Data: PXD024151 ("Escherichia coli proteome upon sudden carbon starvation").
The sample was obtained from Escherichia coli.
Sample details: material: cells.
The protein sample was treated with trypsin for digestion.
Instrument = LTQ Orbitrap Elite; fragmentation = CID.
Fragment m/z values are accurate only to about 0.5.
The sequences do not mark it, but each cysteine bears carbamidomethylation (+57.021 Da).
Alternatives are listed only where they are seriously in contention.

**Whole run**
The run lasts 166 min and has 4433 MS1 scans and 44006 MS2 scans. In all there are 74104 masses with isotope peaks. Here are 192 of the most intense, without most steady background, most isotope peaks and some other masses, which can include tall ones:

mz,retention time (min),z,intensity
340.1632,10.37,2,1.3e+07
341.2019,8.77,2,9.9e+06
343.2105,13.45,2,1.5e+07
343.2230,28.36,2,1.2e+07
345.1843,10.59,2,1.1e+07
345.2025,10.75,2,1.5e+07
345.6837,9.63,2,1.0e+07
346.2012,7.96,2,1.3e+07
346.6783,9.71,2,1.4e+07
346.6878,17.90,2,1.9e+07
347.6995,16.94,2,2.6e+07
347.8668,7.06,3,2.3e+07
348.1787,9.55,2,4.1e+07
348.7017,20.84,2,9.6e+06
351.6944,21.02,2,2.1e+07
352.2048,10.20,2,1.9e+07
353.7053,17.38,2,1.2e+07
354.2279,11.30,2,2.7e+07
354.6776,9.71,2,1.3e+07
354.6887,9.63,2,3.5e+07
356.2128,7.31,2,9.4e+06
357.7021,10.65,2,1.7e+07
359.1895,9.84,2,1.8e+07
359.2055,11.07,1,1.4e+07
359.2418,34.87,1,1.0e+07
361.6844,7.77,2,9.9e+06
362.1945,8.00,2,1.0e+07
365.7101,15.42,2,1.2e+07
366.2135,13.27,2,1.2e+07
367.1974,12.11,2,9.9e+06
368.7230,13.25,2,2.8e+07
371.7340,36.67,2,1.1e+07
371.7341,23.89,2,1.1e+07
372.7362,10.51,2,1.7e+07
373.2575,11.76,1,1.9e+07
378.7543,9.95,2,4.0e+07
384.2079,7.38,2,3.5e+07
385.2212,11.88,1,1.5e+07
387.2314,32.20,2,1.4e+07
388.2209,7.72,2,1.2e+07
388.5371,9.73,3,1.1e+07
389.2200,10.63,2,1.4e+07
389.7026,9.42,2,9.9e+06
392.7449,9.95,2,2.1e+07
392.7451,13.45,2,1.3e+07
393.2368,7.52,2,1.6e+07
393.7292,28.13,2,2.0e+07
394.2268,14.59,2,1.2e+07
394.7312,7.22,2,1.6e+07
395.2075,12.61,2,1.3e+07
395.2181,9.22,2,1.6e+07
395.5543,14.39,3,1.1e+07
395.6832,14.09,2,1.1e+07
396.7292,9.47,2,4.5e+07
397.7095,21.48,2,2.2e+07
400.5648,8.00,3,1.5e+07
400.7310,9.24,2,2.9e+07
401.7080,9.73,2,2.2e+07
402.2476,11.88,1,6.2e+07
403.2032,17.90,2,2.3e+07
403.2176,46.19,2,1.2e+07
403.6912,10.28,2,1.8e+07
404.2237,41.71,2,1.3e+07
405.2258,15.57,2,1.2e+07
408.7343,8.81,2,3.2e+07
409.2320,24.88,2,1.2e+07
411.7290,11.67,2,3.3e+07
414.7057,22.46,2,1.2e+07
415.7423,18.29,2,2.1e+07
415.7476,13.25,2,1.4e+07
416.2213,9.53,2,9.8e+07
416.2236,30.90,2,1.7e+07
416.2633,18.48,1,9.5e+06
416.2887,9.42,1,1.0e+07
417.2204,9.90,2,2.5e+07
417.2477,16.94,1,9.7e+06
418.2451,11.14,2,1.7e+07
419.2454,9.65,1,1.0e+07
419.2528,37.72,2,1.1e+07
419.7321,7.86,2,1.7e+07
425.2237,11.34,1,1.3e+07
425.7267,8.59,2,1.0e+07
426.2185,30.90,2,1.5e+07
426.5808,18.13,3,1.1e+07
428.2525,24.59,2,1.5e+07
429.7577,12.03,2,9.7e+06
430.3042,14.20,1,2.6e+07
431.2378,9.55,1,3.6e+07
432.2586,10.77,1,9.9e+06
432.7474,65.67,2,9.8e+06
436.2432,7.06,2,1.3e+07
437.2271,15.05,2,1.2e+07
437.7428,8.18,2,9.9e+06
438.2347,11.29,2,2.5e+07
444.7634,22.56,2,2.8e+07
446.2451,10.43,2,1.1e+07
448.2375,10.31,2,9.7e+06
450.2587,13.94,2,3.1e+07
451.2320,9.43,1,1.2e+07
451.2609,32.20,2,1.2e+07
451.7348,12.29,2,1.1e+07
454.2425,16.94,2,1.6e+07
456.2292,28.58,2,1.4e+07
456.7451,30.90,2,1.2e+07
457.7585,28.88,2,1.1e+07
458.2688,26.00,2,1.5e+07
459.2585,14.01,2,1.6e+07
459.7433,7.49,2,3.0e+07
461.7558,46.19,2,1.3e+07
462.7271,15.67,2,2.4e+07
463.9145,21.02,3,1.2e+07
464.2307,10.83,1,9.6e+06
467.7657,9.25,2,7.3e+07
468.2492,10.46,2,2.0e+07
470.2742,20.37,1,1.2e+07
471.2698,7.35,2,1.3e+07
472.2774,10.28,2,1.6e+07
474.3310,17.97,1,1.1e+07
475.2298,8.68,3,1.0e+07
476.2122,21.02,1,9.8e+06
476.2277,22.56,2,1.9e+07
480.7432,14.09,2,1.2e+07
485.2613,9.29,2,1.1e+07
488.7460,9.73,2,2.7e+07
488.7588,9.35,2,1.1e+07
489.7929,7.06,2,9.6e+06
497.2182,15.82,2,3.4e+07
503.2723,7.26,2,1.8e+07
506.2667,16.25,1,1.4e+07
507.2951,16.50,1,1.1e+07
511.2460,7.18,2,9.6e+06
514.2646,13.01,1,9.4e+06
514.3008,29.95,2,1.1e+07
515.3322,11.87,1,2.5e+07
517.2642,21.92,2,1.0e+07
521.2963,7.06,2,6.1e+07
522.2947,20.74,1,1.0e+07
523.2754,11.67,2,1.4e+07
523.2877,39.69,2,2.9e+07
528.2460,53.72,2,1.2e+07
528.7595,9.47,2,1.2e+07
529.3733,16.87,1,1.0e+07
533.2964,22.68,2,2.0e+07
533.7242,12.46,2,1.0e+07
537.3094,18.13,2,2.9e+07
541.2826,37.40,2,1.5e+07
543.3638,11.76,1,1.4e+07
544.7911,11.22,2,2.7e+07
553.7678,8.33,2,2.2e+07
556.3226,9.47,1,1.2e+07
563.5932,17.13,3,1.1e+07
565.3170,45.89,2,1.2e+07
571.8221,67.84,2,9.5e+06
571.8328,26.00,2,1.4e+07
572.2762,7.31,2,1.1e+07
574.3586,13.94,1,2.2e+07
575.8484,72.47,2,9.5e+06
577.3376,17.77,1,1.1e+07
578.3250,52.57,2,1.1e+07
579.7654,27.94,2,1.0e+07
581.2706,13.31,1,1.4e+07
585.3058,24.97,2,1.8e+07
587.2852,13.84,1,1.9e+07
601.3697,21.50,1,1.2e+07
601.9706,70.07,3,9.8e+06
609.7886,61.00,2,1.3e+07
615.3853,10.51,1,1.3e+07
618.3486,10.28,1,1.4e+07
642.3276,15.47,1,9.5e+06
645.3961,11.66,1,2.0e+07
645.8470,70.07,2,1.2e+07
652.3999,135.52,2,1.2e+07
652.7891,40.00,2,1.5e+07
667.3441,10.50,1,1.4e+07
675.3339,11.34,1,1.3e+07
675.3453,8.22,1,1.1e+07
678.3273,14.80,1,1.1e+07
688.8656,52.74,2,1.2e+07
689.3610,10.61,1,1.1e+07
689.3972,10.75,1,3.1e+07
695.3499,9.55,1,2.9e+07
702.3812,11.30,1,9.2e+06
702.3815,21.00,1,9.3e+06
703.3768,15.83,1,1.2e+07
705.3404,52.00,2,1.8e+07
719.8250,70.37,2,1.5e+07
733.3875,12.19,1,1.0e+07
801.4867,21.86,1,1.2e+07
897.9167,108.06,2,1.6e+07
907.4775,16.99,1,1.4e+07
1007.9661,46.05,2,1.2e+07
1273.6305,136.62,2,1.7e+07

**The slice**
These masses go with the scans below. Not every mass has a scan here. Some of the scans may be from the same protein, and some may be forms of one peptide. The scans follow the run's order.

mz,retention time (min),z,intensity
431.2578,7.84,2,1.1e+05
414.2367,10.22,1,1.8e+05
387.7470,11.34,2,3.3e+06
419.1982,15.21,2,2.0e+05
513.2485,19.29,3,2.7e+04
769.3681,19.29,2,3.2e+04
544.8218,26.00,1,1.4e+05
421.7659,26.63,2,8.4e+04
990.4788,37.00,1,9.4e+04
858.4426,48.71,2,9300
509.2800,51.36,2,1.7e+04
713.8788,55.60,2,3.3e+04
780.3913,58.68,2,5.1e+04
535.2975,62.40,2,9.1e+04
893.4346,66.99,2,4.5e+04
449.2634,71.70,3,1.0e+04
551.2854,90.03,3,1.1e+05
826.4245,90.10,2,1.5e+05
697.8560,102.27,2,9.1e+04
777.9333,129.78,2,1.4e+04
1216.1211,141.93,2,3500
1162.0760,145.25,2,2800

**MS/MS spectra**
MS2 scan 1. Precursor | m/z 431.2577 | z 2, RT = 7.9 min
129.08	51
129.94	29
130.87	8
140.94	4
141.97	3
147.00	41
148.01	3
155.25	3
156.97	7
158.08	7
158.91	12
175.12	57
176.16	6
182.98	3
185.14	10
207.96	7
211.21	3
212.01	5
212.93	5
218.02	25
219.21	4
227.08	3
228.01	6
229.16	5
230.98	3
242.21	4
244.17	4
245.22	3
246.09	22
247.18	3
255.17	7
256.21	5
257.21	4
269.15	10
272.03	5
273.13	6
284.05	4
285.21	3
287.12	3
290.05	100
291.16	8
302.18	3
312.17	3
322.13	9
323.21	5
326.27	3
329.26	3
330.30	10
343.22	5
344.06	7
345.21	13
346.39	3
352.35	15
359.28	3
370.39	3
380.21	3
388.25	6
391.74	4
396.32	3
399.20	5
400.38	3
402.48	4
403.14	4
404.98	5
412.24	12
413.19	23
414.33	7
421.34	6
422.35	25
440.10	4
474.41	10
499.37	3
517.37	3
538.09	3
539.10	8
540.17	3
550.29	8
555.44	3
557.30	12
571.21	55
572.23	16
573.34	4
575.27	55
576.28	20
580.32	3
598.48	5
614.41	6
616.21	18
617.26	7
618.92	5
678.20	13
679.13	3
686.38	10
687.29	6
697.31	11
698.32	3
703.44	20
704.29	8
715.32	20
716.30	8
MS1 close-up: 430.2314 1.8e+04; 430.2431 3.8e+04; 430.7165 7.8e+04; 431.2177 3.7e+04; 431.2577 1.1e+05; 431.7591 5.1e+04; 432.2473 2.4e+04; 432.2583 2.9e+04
Peak annotations:
129.08  y1-H2O
147.00  y1
158.91  b2
246.09  y2
269.15  b3-H2O
287.12  b3
345.21  y3
352.35  y6²⁺
422.35  prec-H2O²⁺
557.30  y5-H2O
575.27  y5
576.28  y5 M+1
616.21  b6
617.26  b6 M+1
686.38  y6-NH3
697.31  b7-H2O
703.44  y6
704.29  y6 M+1
715.32  b7
716.30  b7 M+1
Interpretation: GTKTEVVK - very high

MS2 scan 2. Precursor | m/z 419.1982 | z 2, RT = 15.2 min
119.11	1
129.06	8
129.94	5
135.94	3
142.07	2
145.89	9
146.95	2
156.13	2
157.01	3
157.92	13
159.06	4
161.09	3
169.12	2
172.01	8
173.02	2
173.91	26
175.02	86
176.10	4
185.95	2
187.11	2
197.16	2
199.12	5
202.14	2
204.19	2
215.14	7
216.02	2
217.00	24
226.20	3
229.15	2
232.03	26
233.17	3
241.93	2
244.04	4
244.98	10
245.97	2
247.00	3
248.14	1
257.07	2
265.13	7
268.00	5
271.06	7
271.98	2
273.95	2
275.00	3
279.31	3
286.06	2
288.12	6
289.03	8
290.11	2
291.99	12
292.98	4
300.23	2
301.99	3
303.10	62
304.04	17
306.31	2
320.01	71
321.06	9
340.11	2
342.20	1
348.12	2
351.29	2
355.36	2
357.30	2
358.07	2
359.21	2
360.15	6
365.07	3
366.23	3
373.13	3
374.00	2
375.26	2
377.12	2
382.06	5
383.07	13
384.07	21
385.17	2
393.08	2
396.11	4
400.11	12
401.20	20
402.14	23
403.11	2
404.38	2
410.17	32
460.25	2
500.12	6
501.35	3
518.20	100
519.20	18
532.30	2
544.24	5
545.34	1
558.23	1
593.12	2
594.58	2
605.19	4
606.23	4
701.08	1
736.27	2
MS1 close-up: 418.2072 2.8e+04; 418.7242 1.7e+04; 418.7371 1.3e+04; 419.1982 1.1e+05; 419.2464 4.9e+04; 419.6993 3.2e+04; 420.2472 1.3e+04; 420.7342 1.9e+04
Peak annotations:
157.01  y1-H2O
157.92  y1-NH3
175.02  y1
215.14  b2-H2O
286.06  y2-NH3
291.99  a3
301.99  b3-H2O
303.10  y2
320.01  b3
360.15  y3
410.17  prec-H2O²⁺
518.20  y5
519.20  y5 M+1
605.19  y6
Interpretation: MTSSAGQR - high

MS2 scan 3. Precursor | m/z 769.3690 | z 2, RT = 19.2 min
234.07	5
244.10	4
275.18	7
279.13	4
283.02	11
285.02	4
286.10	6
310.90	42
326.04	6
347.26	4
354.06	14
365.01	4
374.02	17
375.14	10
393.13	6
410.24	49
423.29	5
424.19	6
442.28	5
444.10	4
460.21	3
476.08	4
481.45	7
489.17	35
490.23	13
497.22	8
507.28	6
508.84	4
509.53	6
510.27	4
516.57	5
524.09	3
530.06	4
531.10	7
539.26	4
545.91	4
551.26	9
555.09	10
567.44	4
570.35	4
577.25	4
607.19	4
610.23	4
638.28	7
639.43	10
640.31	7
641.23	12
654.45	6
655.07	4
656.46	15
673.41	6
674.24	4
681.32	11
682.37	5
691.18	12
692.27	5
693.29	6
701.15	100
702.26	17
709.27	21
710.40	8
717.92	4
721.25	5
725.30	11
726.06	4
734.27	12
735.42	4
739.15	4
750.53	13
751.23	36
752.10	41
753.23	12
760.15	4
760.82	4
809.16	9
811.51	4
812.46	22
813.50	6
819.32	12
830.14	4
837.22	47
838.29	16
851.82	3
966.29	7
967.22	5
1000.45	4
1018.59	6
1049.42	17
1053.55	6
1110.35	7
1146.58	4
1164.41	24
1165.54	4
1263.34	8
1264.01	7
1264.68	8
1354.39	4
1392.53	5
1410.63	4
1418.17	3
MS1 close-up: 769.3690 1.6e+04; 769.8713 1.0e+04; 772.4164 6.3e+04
Peak annotations:
275.18  y2
374.02  y3
410.24  b4-H2O or b8-H2O²⁺
489.17  y4
490.23  y4 M+1
555.09  b6-NH3
691.18  b7-H2O
701.15  y6
702.26  y6 M+1
709.27  b7
710.40  b7 M+1
734.27  y13²⁺
819.32  b8-H2O
837.22  b8
838.29  b8 M+1
966.29  y8
967.22  y8 M+1
1049.42  b10
1053.55  y9
1110.35  y10
1164.41  b11
1165.54  b11 M+1
1263.34  b12
Interpretation: ALNEGSHQPDDVQK - very high

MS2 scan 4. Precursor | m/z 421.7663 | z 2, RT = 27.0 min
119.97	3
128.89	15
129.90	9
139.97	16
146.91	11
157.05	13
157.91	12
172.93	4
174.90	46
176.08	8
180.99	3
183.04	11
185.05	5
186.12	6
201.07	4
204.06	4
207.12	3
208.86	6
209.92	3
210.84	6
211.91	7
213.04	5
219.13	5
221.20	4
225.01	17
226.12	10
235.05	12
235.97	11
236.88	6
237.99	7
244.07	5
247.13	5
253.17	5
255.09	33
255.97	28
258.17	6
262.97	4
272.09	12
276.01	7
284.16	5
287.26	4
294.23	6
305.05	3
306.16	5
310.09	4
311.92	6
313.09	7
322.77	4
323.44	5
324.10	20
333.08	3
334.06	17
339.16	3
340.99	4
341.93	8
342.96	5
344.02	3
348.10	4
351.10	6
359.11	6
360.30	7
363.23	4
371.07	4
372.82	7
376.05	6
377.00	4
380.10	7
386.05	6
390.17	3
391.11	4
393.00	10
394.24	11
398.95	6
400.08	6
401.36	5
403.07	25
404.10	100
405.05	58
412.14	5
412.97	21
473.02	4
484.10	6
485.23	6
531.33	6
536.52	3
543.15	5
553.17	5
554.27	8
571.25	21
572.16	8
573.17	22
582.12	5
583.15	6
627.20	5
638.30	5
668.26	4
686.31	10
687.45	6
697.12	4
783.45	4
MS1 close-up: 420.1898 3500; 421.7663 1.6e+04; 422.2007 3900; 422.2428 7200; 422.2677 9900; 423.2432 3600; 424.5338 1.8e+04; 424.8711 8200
Peak annotations:
128.89  a1
157.05  y1-H2O
174.90  y1
253.17  b2-NH3
255.09  y2-NH3
272.09  y2
359.11  y3
371.07  b3
412.97  prec-H2O²⁺
554.27  b5-NH3
571.25  b5
572.16  b5 M+1
573.17  y5
686.31  y6
Interpretation: RITLSPR - moderate

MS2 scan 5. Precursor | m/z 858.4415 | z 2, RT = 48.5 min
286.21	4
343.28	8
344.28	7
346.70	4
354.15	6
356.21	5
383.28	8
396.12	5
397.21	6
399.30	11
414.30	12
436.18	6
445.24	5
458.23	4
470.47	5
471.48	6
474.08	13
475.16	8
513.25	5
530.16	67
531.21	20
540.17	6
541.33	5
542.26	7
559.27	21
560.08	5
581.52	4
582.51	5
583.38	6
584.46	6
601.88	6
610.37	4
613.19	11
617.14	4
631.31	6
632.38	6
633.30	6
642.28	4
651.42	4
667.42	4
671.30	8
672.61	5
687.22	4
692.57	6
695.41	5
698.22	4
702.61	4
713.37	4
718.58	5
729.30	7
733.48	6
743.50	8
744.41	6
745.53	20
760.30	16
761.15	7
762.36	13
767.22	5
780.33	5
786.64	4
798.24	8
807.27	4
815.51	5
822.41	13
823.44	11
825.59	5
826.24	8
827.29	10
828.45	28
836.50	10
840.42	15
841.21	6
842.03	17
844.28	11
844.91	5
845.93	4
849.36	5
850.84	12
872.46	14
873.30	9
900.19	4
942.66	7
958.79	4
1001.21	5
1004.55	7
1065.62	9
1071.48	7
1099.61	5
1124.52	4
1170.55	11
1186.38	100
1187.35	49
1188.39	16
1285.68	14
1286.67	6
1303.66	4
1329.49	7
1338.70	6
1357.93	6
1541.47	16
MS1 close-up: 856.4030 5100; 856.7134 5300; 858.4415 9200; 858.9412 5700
Peak annotations:
396.12  b3-H2O
397.21  b3-NH3
399.30  y8-H2O²⁺
530.16  y5
531.21  y5 M+1
687.22  a6
698.22  b6-NH3
798.24  y8-NH3
826.24  b7-H2O
827.29  b7-NH3
844.28  b7
872.46  y9
873.30  y9 M+1
1071.48  b10
1186.38  b11
1187.35  b11 M+1
1285.68  b12
1286.67  b12 M+1
1541.47  b15
Interpretation: RQEVTTEGGLDVAGQR - very high

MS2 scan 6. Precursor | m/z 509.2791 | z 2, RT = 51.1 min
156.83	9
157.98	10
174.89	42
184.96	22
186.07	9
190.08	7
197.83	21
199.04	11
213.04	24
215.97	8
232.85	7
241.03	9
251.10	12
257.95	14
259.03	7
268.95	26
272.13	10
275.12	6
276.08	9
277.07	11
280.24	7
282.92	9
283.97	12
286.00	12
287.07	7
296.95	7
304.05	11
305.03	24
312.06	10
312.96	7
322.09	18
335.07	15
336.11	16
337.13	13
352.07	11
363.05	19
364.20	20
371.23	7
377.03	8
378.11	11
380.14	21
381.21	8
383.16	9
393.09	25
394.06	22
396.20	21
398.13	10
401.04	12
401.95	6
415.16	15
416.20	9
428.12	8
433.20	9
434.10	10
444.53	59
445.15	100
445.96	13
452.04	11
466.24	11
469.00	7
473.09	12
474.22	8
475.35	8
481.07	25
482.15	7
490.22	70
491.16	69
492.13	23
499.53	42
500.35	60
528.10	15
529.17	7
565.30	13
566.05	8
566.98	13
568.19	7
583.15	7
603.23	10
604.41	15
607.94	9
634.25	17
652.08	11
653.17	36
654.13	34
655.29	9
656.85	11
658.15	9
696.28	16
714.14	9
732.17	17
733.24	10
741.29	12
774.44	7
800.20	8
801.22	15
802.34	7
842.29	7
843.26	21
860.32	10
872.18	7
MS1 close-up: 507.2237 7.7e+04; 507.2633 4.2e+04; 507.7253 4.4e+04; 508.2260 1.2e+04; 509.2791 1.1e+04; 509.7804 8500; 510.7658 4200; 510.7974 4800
Peak annotations:
174.89  y1
257.95  a2
268.95  b2-NH3
286.00  b2
322.09  y2
393.09  y3
398.13  b3-NH3
415.16  b3
445.15  y7²⁺
490.22  y4
500.35  prec-H2O²⁺
528.10  b4
529.17  b4 M+1
603.23  y5
696.28  b6
732.17  y6
733.24  y6 M+1
843.26  b7
Interpretation: ERELPAFR - very high

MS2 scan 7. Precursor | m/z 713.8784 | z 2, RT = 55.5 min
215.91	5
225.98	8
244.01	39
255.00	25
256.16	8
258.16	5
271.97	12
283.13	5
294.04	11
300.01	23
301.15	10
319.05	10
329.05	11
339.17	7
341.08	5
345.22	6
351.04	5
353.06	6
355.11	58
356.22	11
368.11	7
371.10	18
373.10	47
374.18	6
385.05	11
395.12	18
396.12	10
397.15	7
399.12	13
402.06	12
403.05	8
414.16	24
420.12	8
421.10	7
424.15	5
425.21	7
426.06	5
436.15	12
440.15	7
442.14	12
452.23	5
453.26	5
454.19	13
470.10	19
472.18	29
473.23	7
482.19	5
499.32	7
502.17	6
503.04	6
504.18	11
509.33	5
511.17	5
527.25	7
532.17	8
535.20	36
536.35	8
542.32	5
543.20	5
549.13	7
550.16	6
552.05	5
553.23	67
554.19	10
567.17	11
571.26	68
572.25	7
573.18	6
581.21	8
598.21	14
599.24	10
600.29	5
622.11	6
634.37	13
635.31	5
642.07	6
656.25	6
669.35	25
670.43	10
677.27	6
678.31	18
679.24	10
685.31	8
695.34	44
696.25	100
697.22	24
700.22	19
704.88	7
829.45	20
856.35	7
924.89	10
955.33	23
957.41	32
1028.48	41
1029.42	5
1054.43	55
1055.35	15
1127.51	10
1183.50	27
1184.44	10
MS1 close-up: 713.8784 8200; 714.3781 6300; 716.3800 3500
Peak annotations:
225.98  y2-H2O
244.01  y2
271.97  a3
300.01  b3
355.11  y3-H2O
356.22  y3-H2O M+1
371.10  a4
373.10  y3
374.18  y3 M+1
399.12  b4
442.14  a5
452.23  b5-H2O
454.19  y4-H2O
470.10  b5
472.18  y4
473.23  y4 M+1
553.23  y5-H2O
571.26  y5
572.25  y5 M+1
581.21  b6-NH3
598.21  b6
700.22  y6
704.88  prec-H2O²⁺
829.45  y7
856.35  b8
955.33  b9
957.41  y8
1028.48  y9
1029.42  y9 M+1
1054.43  b10
1055.35  b10 M+1
1127.51  y10
1183.50  b11
1184.44  b11 M+1
Interpretation: VAEVAQEEVVEPK - very high

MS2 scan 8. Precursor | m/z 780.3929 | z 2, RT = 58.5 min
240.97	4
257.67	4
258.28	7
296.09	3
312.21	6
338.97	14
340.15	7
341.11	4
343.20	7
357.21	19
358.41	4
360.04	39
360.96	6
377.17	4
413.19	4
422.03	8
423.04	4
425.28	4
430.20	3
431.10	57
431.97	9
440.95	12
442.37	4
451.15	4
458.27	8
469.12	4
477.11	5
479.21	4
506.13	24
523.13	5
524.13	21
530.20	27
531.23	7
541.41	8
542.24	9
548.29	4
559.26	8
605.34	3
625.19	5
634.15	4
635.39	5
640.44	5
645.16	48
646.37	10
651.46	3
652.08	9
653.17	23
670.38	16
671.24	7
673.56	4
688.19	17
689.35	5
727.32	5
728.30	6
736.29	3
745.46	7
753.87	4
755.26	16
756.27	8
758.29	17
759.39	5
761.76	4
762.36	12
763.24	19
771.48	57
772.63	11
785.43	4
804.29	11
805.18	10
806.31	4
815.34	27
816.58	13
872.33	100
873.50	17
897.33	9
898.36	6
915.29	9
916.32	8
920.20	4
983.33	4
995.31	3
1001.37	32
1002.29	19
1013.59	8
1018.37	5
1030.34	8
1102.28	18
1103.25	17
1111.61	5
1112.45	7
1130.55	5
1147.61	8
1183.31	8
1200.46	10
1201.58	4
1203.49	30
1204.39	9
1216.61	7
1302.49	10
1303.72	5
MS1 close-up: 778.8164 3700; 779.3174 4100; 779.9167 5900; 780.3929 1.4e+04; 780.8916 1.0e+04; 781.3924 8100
Relative to scan 5, this peptide measures about 156.10 Da lighter. The peaks in common include that scan's y5 and y9. Moved by the same mass: that scan's b7 to 688.19 (b6 here), b10 to 915.29 (b9 here), b11 to 1030.34 (b10 here).
Peak annotations:
240.97  b2-NH3
338.97  b3-H2O
360.04  y3
360.96  y3 M+1
413.19  y4-H2O
430.20  a4
431.10  y4
431.97  y4 M+1
530.20  y5
542.24  b5-NH3
559.26  b5
645.16  y6
688.19  b6
689.35  b6 M+1
758.29  y7
759.39  y7 M+1
771.48  prec-H2O²⁺
815.34  y8
872.33  y9
873.50  y9 M+1
897.33  b9-H2O
915.29  b9
983.33  y10-H2O
1001.37  y10
1002.29  y10 M+1
1030.34  b10
1112.45  b11-NH3
1200.46  b12
1201.58  b12 M+1
1203.49  y12
1204.39  y12 M+1
1302.49  y13
Interpretation: QEVTTEGGLDVAGQR - very high

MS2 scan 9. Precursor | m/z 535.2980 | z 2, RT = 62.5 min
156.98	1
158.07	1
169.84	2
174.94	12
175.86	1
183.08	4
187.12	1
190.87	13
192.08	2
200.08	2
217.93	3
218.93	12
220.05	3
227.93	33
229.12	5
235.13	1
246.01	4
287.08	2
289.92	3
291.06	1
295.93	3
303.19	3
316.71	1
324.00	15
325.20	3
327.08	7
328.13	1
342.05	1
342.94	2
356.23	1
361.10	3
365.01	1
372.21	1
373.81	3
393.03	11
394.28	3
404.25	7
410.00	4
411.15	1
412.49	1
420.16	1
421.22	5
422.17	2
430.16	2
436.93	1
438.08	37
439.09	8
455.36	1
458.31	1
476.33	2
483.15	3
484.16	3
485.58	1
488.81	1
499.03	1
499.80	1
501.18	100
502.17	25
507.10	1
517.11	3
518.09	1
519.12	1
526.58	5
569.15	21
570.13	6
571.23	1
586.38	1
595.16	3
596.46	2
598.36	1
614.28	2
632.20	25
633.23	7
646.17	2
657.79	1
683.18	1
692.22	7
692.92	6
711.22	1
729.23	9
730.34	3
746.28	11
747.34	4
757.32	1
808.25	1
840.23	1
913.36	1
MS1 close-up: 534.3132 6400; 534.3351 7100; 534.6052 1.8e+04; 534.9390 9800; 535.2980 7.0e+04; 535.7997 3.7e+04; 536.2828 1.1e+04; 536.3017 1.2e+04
Peak annotations:
174.94  y1
183.08  a2
303.19  y2
324.00  b3
404.25  y3
430.16  y7²⁺
438.08  b4
439.09  b4 M+1
483.15  y4-H2O
484.16  y4-NH3
501.18  y4
502.17  y4 M+1
569.15  b5
570.13  b5 M+1
632.20  y5
633.23  y5 M+1
729.23  y6-NH3
730.34  y6-NH3 M+1
746.28  y6
747.34  y6 M+1
Interpretation: [Gln->pyro-Glu]-QVLNMPTKR - very high

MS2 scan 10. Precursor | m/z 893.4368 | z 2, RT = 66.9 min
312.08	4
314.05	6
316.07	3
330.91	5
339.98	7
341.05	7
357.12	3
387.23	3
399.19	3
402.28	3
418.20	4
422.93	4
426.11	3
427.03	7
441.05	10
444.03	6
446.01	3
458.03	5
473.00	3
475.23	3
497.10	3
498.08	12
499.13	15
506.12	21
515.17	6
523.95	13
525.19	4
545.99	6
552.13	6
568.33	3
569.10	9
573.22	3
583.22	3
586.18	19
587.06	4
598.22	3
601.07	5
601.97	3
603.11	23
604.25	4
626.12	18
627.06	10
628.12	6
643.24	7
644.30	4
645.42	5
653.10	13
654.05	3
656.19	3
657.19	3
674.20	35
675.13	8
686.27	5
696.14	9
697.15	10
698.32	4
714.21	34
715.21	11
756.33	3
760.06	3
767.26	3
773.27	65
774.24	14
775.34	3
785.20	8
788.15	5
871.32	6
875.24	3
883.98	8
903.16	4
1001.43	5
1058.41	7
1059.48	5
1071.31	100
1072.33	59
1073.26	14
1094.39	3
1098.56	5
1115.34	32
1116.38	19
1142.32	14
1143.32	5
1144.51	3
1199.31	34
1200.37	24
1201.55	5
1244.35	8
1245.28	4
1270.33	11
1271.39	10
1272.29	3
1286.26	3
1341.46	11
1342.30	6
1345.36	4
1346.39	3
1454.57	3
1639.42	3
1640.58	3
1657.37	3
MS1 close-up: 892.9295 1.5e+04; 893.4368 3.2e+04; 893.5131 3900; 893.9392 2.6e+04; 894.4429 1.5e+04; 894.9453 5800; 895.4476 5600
Peak annotations:
312.08  a3
339.98  b3
418.20  y3
422.93  b4-H2O
441.05  b4
523.95  b5-H2O
586.18  y5-NH3
587.06  y5-NH3 M+1
603.11  y5
604.25  y5 M+1
643.24  a6
653.10  b6-H2O
656.19  y6-H2O
657.19  y6-NH3
674.20  y6
675.13  y6 M+1
756.33  y7-NH3
767.26  b8-H2O
773.27  y7
774.24  y7 M+1
785.20  b8
871.32  y8-NH3
1001.43  y9
1058.41  y10
1059.48  y10 M+1
1094.39  b11-H2O
1115.34  y11
1116.38  y11 M+1
1244.35  y12
1245.28  y12 M+1
Interpretation: [Gln->pyro-Glu]-QEVTTEGGLDVAGQRDK - very high

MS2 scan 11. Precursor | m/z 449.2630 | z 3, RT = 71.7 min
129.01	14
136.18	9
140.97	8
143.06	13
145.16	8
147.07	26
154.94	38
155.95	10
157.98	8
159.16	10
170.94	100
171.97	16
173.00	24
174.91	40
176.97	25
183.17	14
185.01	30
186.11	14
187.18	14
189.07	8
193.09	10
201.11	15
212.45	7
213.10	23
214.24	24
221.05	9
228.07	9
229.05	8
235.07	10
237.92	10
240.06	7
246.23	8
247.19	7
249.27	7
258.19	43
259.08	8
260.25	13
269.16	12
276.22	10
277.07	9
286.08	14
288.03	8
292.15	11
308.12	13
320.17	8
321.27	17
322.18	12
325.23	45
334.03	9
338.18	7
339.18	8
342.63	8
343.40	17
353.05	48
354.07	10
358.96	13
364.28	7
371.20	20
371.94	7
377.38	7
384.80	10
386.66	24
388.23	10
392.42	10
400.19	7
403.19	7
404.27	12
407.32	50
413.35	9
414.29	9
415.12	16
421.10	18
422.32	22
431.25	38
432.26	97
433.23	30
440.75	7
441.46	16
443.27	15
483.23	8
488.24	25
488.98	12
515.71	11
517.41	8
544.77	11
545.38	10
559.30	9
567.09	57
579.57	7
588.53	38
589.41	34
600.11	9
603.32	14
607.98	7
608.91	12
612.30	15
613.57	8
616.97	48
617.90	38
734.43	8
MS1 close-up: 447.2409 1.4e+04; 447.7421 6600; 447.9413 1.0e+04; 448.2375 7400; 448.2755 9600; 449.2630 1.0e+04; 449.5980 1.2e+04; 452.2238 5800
Peak annotations: -
Interpretation: no confident match

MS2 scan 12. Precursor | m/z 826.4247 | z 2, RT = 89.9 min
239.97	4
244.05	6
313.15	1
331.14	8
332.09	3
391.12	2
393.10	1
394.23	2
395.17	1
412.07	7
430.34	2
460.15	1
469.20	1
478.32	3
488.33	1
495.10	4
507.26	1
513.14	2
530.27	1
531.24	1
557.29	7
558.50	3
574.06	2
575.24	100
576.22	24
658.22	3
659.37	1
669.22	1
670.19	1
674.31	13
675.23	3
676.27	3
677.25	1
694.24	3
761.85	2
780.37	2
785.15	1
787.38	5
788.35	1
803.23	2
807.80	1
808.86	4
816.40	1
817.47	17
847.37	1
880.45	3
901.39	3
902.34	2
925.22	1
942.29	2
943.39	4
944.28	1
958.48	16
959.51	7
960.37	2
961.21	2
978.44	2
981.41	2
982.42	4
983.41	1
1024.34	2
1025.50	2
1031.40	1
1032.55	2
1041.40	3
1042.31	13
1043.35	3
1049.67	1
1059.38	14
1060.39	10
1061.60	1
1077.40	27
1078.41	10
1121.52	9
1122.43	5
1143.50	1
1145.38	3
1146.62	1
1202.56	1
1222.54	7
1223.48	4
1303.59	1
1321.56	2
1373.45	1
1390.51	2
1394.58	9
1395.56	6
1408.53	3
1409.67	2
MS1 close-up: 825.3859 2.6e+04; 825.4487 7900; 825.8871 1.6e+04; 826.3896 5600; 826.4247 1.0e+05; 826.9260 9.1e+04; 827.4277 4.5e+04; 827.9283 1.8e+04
Peak annotations:
239.97  b2-H2O
244.05  y2
331.14  y3
412.07  b4-H2O
478.32  y4
557.29  y5-H2O
575.24  y5
576.22  y5 M+1
674.31  y6
675.23  y6 M+1
694.24  b6
761.85  y14²⁺
787.38  y7
788.35  y7 M+1
817.47  prec-H2O²⁺
901.39  y8
902.34  y8 M+1
958.48  y9
959.51  y9 M+1
978.44  b9
1059.38  b10-H2O
1077.40  b10
1078.41  b10 M+1
1121.52  y10
1122.43  y10 M+1
1222.54  y11
1223.48  y11 M+1
1394.58  y13
1395.56  y13 M+1
1408.53  b13
1409.67  b13 M+1
Interpretation: EKGDTYGNLVPFSPK - very high

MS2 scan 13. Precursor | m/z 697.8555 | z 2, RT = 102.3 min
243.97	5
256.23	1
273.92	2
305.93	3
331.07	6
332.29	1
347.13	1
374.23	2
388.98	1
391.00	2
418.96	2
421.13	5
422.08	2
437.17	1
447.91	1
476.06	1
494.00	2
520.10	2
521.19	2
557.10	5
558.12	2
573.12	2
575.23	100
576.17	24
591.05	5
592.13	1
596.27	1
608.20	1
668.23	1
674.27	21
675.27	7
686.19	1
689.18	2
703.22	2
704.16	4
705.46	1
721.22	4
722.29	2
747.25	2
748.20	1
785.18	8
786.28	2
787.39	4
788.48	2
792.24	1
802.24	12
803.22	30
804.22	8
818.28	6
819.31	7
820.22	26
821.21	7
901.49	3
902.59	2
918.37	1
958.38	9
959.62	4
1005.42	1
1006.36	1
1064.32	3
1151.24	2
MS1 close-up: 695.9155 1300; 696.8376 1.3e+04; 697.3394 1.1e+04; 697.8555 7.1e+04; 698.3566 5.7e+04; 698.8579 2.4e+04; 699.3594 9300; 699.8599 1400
Compared with scan 12, this peptide measures about 257.14 Da lighter. The peaks in common include scan 12's y2, y3, y5, y6, y7, y8 and y9. Shifted by that mass: scan 12's b9 to 721.22 (b7 here), b10 to 820.22 (b8 here).
Peak annotations:
243.97  y2
331.07  y3
418.96  b4-H2O
557.10  y5-H2O
575.23  y5
576.17  y5 M+1
591.05  b6-NH3
592.13  b6-NH3 M+1
674.27  y6
675.27  y6 M+1
704.16  b7-NH3
721.22  b7
722.29  b7 M+1
787.39  y7
788.48  y7 M+1
802.24  b8-H2O
803.22  b8-NH3
804.22  b8-NH3 M+1
820.22  b8
821.21  b8 M+1
901.49  y8
902.59  y8 M+1
958.38  y9
1064.32  b10
Interpretation: GDTYGNLVPFSPK - very high

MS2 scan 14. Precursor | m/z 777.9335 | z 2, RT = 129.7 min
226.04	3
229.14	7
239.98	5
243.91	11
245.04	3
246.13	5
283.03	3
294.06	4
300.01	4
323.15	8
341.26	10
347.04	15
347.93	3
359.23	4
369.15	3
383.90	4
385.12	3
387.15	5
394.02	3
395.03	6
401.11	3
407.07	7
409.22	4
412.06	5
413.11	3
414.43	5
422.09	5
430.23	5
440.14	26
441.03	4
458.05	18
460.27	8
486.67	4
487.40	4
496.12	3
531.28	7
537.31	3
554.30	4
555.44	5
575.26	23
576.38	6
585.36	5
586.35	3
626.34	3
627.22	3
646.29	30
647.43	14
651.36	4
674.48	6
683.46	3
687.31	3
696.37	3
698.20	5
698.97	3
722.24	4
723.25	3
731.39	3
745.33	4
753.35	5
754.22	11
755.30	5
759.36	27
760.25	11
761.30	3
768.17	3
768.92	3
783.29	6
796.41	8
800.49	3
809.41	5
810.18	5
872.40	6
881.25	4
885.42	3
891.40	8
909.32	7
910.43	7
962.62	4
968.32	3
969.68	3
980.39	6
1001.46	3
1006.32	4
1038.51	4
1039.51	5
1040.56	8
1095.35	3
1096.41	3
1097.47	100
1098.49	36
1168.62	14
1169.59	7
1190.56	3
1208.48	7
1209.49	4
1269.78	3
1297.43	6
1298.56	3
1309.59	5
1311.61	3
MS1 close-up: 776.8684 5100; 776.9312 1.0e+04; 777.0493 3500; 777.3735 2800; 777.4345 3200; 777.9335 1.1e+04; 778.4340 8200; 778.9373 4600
Peak annotations:
239.98  b3-H2O
246.13  y2
347.04  y3
369.15  b4-H2O
387.15  b4
430.23  a5
440.14  b5-H2O
441.03  b5-H2O M+1
458.05  b5
460.27  y4
537.31  b6-H2O
575.26  y5
576.38  y5 M+1
646.29  y6
647.43  y6 M+1
759.36  y7
760.25  y7 M+1
796.41  b8
872.40  y8
891.40  b9-H2O
909.32  b9
980.39  b10
1095.35  b11
1096.41  b11 M+1
1097.47  y10
1098.49  y10 M+1
1168.62  y11
1169.59  y11 M+1
1190.56  b12-H2O
1208.48  b12
1209.49  b12 M+1
1309.59  b13
Interpretation: GTVEAPQLLADITAR - very high

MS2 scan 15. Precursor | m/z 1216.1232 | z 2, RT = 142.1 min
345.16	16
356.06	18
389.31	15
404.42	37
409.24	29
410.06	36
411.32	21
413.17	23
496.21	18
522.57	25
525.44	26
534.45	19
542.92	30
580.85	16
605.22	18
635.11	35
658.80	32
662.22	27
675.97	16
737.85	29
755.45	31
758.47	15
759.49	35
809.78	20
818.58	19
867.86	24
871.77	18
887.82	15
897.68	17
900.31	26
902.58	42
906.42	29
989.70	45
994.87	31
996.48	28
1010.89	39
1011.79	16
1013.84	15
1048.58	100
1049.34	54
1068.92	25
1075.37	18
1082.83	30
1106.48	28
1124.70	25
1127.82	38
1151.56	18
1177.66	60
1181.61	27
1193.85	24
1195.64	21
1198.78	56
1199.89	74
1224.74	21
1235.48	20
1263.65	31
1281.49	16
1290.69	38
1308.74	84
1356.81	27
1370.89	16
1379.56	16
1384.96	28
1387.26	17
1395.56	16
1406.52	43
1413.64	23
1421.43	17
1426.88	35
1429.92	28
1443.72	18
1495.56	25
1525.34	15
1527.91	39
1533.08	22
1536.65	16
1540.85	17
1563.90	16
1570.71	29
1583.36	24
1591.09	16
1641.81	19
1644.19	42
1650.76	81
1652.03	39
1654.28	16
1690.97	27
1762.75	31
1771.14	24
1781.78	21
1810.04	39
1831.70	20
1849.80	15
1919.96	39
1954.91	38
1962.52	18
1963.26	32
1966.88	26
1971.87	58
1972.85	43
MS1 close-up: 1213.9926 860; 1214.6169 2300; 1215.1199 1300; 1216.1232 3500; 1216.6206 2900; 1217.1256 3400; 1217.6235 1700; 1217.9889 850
Peak annotations:
356.06  b3
389.31  y3
662.22  y6
1048.58  y9
1177.66  y10
1308.74  y11
1536.65  y13
1650.76  y14
1849.80  y16
1963.26  y17
1971.87  b17
1972.85  b17 M+1
Interpretation: ILELLAQNDIMEEQEAMALTR - very high

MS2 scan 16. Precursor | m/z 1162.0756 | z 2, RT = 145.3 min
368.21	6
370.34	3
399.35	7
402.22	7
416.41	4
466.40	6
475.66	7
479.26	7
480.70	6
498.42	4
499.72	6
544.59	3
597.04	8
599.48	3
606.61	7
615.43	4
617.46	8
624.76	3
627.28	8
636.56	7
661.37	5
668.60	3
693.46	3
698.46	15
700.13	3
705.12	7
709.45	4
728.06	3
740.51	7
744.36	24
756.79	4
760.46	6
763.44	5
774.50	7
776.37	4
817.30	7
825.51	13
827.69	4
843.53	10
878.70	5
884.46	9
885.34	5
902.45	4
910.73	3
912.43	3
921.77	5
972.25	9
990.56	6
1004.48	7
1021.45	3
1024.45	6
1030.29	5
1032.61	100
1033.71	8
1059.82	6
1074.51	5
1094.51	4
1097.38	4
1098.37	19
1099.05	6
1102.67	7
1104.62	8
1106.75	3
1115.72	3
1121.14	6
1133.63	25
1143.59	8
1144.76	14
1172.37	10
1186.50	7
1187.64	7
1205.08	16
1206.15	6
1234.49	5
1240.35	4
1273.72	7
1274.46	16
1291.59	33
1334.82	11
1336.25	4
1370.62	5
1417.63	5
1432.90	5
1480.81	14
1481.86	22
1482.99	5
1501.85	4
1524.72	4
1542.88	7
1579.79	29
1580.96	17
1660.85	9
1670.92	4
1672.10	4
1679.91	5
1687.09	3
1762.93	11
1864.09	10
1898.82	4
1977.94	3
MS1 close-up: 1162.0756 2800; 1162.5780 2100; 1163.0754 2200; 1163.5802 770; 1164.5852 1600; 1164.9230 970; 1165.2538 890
Peak annotations:
617.46  a6
627.28  b6-H2O
744.36  b7
825.51  b8-H2O
843.53  b8
990.56  b9
1032.61  y9
1033.71  y9 M+1
1115.72  y10-H2O
1133.63  y10
1187.64  y11-NH3
1273.72  b12-H2O
1291.59  b12
1370.62  b13-H2O
1480.81  y13
1579.79  y14
1580.96  y14 M+1
1660.85  y15-H2O
1762.93  b16
1864.09  b17
Interpretation: MDVSPDVVFEATPNLFTLDGR - high

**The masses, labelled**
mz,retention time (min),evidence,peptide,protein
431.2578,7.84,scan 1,GTKTEVVK,ubiD
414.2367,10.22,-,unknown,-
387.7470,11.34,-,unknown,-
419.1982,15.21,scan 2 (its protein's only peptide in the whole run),MTSSAGQR,pflC (rests on one peptide)
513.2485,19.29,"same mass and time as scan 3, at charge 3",ALNEGSHQPDDVQK,zapE
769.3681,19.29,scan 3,ALNEGSHQPDDVQK,zapE
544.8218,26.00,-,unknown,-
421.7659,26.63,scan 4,RITLSPR (uncertain),"fecA, if the peptide is right"
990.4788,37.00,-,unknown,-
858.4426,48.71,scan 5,RQEVTTEGGLDVAGQR,pdxJ
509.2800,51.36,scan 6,ERELPAFR,corA
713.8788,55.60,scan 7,VAEVAQEEVVEPK,tamB
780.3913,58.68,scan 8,QEVTTEGGLDVAGQR,pdxJ
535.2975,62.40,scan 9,[Gln->pyro-Glu]-QVLNMPTKR,ubiD
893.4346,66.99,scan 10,[Gln->pyro-Glu]-QEVTTEGGLDVAGQRDK,pdxJ
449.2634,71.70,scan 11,unknown,-
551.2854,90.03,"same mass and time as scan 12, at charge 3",EKGDTYGNLVPFSPK,fecA
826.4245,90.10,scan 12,EKGDTYGNLVPFSPK,fecA
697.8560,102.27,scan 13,GDTYGNLVPFSPK,fecA
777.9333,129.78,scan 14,GTVEAPQLLADITAR,tamB
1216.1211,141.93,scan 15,ILELLAQNDIMEEQEAMALTR,glnE
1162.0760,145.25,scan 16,MDVSPDVVFEATPNLFTLDGR,tamB

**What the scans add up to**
- Scans 1 and 9: 2 peptides of 3-octaprenyl-4-hydroxybenzoate carboxy-lyase (ubiD, P58194). These scans cover residues 116-124 and 250-257 of its 497 residues.
- Scans 5, 8 and 10: 3 peptides of Pyridoxine 5'-phosphate synthase (pdxJ, P0A795). These scans cover residues 98-115 of its 243 residues.
- Scans 7, 14 and 16: 3 peptides of Translocation and assembly module subunit TamB (tamB, P39321). These scans cover residues 185-197, 568-582 and 963-983 of its 1259 residues.
- Scans 12 and 13: 2 peptides of Fe(3+) dicitrate transport protein FecA (fecA, P13036). These scans cover residues 652-666 of its 774 residues. Scan 4 may belong here too.